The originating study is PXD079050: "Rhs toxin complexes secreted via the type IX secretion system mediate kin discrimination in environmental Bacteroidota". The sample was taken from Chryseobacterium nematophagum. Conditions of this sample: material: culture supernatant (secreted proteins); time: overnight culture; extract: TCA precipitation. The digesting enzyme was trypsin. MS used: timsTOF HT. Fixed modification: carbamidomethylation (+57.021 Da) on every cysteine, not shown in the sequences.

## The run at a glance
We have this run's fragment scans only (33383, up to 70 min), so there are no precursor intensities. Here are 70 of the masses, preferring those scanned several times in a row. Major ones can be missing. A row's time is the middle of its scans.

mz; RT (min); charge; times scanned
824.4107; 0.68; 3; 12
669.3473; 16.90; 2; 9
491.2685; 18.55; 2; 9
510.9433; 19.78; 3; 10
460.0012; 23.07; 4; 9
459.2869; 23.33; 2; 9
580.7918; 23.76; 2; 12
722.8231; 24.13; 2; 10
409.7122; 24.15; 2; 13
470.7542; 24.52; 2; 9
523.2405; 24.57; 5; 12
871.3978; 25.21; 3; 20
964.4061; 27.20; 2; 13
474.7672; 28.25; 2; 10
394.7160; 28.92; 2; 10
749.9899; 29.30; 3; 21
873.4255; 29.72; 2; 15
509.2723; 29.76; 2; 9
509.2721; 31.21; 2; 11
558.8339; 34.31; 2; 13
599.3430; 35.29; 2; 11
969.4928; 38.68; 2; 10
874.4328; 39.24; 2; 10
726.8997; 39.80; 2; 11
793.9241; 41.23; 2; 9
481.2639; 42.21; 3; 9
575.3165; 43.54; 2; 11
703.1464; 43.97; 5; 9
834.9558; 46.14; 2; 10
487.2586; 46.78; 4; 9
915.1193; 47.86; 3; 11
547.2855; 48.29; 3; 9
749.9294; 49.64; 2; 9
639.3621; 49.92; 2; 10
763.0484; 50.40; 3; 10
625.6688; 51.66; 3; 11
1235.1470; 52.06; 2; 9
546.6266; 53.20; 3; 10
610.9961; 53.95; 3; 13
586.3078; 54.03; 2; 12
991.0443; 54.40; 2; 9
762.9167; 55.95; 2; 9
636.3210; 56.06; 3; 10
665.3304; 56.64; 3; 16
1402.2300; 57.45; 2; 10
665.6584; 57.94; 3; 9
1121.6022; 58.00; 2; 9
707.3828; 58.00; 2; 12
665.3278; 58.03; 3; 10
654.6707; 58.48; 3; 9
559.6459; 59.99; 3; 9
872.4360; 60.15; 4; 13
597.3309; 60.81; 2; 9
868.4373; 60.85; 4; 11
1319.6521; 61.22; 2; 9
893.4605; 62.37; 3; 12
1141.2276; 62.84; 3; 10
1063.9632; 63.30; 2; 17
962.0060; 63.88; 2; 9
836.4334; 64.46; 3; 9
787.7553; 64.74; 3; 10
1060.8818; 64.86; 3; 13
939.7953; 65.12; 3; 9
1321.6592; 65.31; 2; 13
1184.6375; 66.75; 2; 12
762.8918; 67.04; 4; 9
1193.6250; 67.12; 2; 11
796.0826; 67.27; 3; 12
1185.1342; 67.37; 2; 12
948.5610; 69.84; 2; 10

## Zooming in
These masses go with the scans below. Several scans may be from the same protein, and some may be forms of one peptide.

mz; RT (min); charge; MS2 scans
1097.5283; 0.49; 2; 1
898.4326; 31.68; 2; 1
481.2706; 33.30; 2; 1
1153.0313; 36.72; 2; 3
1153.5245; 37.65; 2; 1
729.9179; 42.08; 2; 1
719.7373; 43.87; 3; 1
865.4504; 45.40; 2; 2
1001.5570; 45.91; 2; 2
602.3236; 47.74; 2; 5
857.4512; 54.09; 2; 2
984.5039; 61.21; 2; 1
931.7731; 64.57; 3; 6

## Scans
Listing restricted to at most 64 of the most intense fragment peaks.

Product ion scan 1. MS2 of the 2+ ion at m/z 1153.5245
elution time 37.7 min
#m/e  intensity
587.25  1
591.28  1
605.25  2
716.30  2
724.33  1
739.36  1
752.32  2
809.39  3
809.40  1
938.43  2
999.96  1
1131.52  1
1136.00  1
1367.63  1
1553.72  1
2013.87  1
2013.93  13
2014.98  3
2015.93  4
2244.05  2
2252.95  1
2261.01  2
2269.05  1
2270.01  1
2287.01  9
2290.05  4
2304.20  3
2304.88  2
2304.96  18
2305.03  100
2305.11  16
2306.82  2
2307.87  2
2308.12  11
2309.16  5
Best hit: EYPNTFTSGSANVQ(deam)AFNNSTR
Est. probability: 0.70
Other contenders: other (0.30)
Assigned peaks: b5-H2O 587.25 | y5 591.28 | b5 605.25 | a6 724.33 | b6 752.32 | y7 809.39 | y8 938.43 | y19 2013.93

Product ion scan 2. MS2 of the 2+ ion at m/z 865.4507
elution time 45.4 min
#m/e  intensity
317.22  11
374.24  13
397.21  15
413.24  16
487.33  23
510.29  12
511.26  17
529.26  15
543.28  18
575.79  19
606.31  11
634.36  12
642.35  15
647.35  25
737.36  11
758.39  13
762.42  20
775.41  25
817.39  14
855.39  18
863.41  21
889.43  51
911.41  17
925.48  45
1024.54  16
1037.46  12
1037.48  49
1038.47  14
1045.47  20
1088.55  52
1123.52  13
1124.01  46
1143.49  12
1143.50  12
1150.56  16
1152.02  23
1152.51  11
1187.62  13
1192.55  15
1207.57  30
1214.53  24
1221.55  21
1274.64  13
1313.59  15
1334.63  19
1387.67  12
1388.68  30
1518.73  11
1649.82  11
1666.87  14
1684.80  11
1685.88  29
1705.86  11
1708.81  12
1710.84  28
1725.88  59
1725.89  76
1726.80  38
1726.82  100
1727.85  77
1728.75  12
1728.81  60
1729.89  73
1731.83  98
Best hit: LDINSVYYQM(ox)GIGLK
Est. probability: 0.99
Other contenders: nothing close
Assigned peaks: y3 317.22 | y5 487.33 | b5 543.28 | y6 634.36 | b6 642.35 | y7 762.42 | y8 925.48 | y9-CH4SO 1024.54 | y9 1088.55 | y10 1187.62 | y11 1274.64 | y12 1388.68 | precursor 1729.89

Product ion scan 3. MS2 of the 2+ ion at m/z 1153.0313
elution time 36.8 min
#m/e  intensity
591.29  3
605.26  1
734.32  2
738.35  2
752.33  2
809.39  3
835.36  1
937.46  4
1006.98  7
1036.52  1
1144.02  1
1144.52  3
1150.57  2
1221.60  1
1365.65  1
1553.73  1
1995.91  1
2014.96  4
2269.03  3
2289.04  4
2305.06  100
Best hit: EYPNTFTSGSANVQAFNNSTR
Est. probability: 0.99
Other contenders: nothing close
Assigned peaks: y5 591.29 | b5 605.26 | b6-H2O 734.32 | y6 738.35 | b6 752.33 | y7 809.39 | b7-H2O 835.36 | y8 937.46 | y19++ 1006.98 | y9 1036.52 | precursor-H2O++ 1144.02 | precursor-NH3++ 1144.52 | y10 1150.57 | y11 1221.60 | y13 1365.65 | y15 1553.73 | y19-NH3 1995.91 | precursor 2305.06

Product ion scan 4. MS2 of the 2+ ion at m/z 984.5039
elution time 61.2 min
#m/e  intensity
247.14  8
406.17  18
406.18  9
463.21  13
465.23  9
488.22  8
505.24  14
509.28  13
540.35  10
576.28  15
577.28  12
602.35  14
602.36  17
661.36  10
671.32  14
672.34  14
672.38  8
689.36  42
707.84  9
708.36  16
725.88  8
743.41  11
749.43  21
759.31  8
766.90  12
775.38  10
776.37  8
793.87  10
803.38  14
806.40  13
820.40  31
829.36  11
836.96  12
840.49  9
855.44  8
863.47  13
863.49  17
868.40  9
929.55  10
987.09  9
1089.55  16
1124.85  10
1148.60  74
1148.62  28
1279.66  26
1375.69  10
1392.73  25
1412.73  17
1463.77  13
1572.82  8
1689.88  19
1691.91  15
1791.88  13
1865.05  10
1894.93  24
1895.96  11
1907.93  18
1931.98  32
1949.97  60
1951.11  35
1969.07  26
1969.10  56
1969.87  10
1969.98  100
Best hit: YNQVALMGDINFSNILR
Est. probability: 0.50
Other contenders: YNQVAIMGDINFSNILR (0.50)
Leucine and isoleucine cannot be told apart here.
Assigned peaks for the leading candidate: b3 406.18 | b4-NH3 488.22 | b4 505.24 | b5 576.28 | y5 602.36 | b6-NH3 672.34 | b6 689.36 | y6 749.43 | b7-NH3 803.38 | b7 820.40 | y15-H2O++ 836.96 | y7 863.47 | y10 1148.60 | y11 1279.66 | y12-NH3 1375.69 | y12 1392.73 | y13 1463.77

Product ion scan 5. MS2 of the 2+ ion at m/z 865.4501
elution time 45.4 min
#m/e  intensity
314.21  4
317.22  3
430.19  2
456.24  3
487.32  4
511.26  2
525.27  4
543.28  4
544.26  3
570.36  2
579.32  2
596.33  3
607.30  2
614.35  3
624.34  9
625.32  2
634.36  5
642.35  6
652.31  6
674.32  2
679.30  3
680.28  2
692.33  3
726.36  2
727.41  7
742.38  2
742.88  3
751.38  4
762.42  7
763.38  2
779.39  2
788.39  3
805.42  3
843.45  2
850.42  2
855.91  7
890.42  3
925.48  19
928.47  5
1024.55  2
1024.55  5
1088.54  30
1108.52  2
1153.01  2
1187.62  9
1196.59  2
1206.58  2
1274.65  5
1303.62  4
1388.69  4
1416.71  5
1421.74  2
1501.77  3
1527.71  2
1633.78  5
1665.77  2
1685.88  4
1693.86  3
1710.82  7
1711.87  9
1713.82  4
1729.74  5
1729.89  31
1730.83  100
Same precursor as scan 2 and at about the same time. The peaks in common include that scan's y5, y6, y7, y8, y9, y10, y11 and y12.
Best hit: LDINSVYYQM(ox)GIGLK
Est. probability: 0.99
Other contenders: nothing close
Assigned peaks: a3 314.21 | y3 317.22 | internal DINS 430.19 | b4 456.24 | y5 487.32 | b5-H2O 525.27 | b5 543.28 | y6-CH4SO 570.36 | a6 614.35 | b6-H2O 624.34 | b6-NH3 625.32 | y6 634.36 | b6 642.35 | y13-H2O++ 742.38 | y13-NH3++ 742.88 | y13++ 751.38 | y7 762.42 | b7-NH3 788.39 | b7 805.42 | y8 925.48 | y9-CH4SO 1024.55 | y9 1088.54 | y10 1187.62 | y11 1274.65 | y12 1388.69 | y13 1501.77 | precursor 1729.89

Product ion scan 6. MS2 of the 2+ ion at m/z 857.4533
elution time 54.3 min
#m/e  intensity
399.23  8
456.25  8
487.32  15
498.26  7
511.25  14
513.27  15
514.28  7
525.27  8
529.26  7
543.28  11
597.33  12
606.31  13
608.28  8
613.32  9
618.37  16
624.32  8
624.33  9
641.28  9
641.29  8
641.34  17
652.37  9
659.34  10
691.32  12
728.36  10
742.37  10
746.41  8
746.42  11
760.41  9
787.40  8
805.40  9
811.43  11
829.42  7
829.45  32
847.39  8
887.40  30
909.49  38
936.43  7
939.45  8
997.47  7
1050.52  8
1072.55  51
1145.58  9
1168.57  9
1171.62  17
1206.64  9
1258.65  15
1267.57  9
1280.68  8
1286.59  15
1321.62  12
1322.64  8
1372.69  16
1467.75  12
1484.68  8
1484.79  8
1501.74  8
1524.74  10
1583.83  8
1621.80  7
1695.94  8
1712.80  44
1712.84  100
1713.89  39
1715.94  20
Against scan 5, this peptide measures about 15.99 Da lighter. Recurring here: that scan's b4, b5, b7 and y5. Moved by the same mass: that scan's y6 to 618.37, y7 to 746.42, y8 to 909.49, y9 to 1072.55, y10 to 1171.62.
Best hit: LDINSVYYQMGIGLK
Est. probability: 0.99
Other contenders: nothing close
Assigned peaks: b4 456.25 | y5 487.32 | b5-H2O 525.27 | b5 543.28 | y6 618.37 | b6-H2O 624.33 | y7 746.42 | b7-H2O 787.40 | b7 805.40 | y8 909.49 | y9 1072.55 | y10 1171.62 | y11 1258.65 | b11-NH3 1267.57 | y12 1372.69 | y13-H2O 1467.75 | precursor 1713.89

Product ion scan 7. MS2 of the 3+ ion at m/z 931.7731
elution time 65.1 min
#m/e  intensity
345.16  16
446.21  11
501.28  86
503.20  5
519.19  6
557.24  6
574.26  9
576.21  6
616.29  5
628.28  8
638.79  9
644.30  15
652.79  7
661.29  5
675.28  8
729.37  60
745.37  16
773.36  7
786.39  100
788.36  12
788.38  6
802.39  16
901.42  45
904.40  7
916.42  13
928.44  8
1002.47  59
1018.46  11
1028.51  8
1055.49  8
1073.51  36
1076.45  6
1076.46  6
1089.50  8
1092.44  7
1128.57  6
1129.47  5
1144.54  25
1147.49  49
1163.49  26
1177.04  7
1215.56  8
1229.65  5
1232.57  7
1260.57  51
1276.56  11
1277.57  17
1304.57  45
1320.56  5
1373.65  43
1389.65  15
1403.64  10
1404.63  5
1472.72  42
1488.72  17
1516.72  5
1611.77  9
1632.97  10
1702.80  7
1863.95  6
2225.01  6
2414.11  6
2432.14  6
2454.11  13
Best hit: unidentified
Seems to contain ions of: NMVTGAAQM(ox)DGAILVCAATDGPMPQTR (3+, m/z 931.44): b3 345.16 | b4 446.21 | y4 501.28 | b6 574.26 | y6 729.37 | b8 773.36 | y7 786.39 | y8 901.42 | y9 1002.47 | y10 1073.51 | b11 1092.44 | y11 1144.54 | b12 1163.49 | b13 1276.56 | y12 1304.57 | b14 1389.65 | y13 1403.64 | b15 1488.72 | y14 1516.72

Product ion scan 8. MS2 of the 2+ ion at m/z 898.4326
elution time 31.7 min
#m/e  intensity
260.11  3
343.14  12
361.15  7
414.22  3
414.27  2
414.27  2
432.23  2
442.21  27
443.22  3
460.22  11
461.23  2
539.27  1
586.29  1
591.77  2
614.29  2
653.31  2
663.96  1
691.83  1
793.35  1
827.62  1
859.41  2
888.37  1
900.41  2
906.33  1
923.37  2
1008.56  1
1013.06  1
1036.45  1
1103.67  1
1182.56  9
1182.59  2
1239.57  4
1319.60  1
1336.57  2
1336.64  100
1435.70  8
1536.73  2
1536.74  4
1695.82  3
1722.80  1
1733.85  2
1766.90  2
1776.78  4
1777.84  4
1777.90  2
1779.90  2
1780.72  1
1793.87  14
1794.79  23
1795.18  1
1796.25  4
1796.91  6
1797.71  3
Best hit: CVTVPGPPENNGCPIGK
Est. probability: 0.90
Other contenders: nothing close
Assigned peaks: b2 260.11 | b3-H2O 343.14 | b3 361.15 | y4 414.27 | a4 432.23 | b4-H2O 442.21 | b4 460.22 | b5-H2O 539.27 | b6 614.29 | y8 859.41 | y11 1182.56 | y12 1239.57 | y13-NH3 1319.60 | y13 1336.64 | y14 1435.70 | y15 1536.74

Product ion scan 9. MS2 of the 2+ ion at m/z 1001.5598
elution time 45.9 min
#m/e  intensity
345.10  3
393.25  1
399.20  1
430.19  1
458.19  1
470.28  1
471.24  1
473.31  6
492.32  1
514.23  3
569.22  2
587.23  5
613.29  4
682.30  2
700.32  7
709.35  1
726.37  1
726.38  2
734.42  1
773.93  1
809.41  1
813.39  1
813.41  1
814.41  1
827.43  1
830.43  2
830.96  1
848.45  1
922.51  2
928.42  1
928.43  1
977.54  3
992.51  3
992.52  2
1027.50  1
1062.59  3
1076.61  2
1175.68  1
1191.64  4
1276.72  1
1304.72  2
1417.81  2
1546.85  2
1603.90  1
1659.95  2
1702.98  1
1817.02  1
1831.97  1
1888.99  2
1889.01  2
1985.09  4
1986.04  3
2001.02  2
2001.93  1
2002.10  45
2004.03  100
Best hit: NANVDVITLGQYLQPTKK
Est. probability: 0.90
Other contenders: nothing close
Assigned peaks: b4 399.20 | y4 473.31 | b5 514.23 | b6 613.29 | b7-NH3 709.35 | b7 726.38 | b8-H2O 809.41 | b8 827.43 | b9-H2O 922.51 | y9 1062.59 | y10 1175.68 | y11 1276.72 | y14 1603.90 | y15 1702.98 | y16 1817.02 | precursor 2002.10
Likely co-fragmented peptide: DGGDIELIDVKDNQVFVK (2+, m/z 1002.52): b4 345.10 | y3 393.25 | b5 458.19 | b6 587.23 | b7 700.32 | y6 734.42 | b9 928.42 | y8 977.54 | y9 1076.61 | y10 1191.64 | y11 1304.72 | y12 1417.81 | y13 1546.85 | y16 1831.97 | y17 1889.01

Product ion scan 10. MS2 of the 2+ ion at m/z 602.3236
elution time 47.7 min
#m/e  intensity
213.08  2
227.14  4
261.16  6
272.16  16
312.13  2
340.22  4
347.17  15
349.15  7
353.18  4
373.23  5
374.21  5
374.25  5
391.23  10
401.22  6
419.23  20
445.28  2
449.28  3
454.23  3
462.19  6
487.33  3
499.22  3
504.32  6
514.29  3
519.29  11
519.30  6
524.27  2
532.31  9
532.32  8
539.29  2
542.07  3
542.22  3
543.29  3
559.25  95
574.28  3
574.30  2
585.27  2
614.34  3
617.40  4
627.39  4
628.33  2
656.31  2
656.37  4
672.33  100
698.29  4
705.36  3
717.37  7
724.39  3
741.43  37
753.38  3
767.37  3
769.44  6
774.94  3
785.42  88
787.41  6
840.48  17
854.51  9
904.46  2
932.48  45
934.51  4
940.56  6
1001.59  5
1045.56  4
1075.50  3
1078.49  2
Best hit: not identified

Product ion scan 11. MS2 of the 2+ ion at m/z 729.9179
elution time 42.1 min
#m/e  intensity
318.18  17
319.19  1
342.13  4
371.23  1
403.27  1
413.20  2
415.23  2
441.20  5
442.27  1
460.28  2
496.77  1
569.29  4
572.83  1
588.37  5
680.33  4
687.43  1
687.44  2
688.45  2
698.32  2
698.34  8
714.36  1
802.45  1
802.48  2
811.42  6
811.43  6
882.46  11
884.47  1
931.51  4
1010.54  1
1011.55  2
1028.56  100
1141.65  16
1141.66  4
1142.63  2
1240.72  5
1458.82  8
Best hit: AFVIPEDVKELAK
Est. probability: 0.99
Other contenders: nothing close
Assigned peaks: b3 318.18 | internal PED 342.13 | internal KEL 371.23 | internal PEDV 441.20 | y4-H2O 442.27 | y4 460.28 | internal PEDVK 569.29 | y5 588.37 | y6 687.44 | internal PEDVKE 698.34 | y8 931.51 | y9 1028.56 | y10 1141.65 | y11 1240.72 | precursor 1458.82

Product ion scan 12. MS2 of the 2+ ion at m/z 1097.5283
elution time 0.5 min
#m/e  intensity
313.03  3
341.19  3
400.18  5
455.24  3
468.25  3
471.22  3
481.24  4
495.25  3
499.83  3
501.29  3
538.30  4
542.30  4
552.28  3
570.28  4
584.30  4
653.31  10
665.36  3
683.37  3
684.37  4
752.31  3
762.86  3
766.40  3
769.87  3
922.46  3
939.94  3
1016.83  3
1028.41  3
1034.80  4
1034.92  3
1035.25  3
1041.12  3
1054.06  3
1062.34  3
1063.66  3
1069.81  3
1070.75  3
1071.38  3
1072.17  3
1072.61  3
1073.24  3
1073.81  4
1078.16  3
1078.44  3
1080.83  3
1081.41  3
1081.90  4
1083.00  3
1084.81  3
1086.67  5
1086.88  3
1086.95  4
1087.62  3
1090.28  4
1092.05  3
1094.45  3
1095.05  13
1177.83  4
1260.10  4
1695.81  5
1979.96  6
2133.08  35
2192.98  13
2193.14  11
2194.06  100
Best hit: VDGAGVALDMDLDGVIDLYDK
Est. probability: 0.90
Other contenders: nothing close
Assigned peaks: b5 400.18 | b6-H2O 481.24 | y4 538.30 | a7 542.30 | b7-H2O 552.28 | b7 570.28 | y5 653.31 | b8-H2O 665.36 | b8 683.37 | y6 766.40 | y15 1695.81 | y19 1979.96 | precursor 2194.06

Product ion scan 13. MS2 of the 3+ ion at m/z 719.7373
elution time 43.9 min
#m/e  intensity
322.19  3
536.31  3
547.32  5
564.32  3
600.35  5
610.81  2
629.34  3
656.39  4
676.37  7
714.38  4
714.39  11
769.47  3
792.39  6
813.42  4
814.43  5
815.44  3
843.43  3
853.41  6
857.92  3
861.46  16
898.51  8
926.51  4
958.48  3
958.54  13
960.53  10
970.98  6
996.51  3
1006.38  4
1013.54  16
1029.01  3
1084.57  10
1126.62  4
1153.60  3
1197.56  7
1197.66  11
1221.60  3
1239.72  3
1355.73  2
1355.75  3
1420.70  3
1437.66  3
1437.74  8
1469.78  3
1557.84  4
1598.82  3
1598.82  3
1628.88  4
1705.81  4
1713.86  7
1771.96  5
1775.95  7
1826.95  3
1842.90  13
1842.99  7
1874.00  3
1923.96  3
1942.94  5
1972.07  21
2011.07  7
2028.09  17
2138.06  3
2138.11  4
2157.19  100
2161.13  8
Best hit: KGPVFANFVLADEINRAPAK
Est. probability: 0.99
Other contenders: nothing close
Assigned peaks: b11-NH3++ 564.32 | b6 600.35 | y6 656.39 | b7 714.39 | y7 769.47 | b8 861.46 | y8 898.51 | b9 960.53 | y9-NH3 996.51 | y9 1013.54 | y10 1084.57 | b11-H2O 1126.62 | y11 1197.66 | y14 1557.84 | b15-NH3 1598.82 | y15 1628.88 | b16 1771.96 | y16 1775.95 | b17 1842.99 | y18 1972.07 | b19 2011.07 | precursor 2157.19

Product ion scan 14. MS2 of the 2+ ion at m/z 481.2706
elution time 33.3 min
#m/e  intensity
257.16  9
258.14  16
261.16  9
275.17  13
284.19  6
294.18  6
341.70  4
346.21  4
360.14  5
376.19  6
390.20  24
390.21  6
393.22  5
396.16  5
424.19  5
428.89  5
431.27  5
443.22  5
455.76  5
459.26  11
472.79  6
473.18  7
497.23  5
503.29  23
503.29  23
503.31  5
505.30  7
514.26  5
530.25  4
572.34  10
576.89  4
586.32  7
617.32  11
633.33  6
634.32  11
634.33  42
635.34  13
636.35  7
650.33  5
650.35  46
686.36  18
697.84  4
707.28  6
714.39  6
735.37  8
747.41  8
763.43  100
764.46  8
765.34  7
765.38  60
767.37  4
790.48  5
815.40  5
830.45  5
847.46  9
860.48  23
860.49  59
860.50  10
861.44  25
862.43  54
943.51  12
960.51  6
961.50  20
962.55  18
Best hit: TPLFIDQK
Est. probability: 0.99
Other contenders: nothing close
Assigned peaks: y2-H2O 257.16 | y2-NH3 258.14 | y2 275.17 | a3 284.19 | b3-H2O 294.18 | internal FID 376.19 | y3 390.20 | b4 459.26 | y4 503.29 | b5 572.34 | internal PLFID 586.32 | y5-NH3 633.33 | y5 650.35 | y6 763.43 | y7 860.48

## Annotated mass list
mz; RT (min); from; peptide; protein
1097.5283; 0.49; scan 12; VDGAGVALDMDLDGVIDLYDK; OmpA family protein (A0A3M7L582)
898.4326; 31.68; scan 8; CVTVPGPPENNGCPIGK; OmpA family protein (A0A3M7L582)
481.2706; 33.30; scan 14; TPLFIDQK; OmpA family protein (A0A3M7L582)
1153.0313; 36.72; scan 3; EYPNTFTSGSANVQAFNNSTR; OmpA family protein (A0A3M7L582)
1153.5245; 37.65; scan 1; EYPNTFTSGSANVQ(deam)AFNNSTR (uncertain); OmpA family protein (A0A3M7L582), if the peptide is right
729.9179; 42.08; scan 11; AFVIPEDVKELAK; MoxR family ATPase (A0A3M7L9R4)
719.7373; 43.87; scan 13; KGPVFANFVLADEINRAPAK; MoxR family ATPase (A0A3M7L9R4)
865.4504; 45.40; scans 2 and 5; LDINSVYYQM(ox)GIGLK; OmpA family protein (A0A3M7L582)
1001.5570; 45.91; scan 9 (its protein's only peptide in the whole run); NANVDVITLGQYLQPTKK; lipA (rests on one peptide)
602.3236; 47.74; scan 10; unknown; -
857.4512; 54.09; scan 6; LDINSVYYQMGIGLK; OmpA family protein (A0A3M7L582)
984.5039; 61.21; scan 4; YNQVALMGDINFSNILR (I or L uncertain); OmpA family protein (A0A3M7L582)
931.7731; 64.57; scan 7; unknown; -

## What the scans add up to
- Scans 2, 3, 4, 5, 6, 8, 12 and 14: 6 peptides of OmpA family protein (D1632_16260, A0A3M7L582). These scans cover residues 28-48, 129-145, 187-209 and 333-370 of its 370 residues. Scan 1 may belong here too.
- Scans 11 and 13: 2 peptides of MoxR family ATPase (D1632_07635, A0A3M7L9R4). These scans cover residues 111-130 and 288-300 of its 334 residues.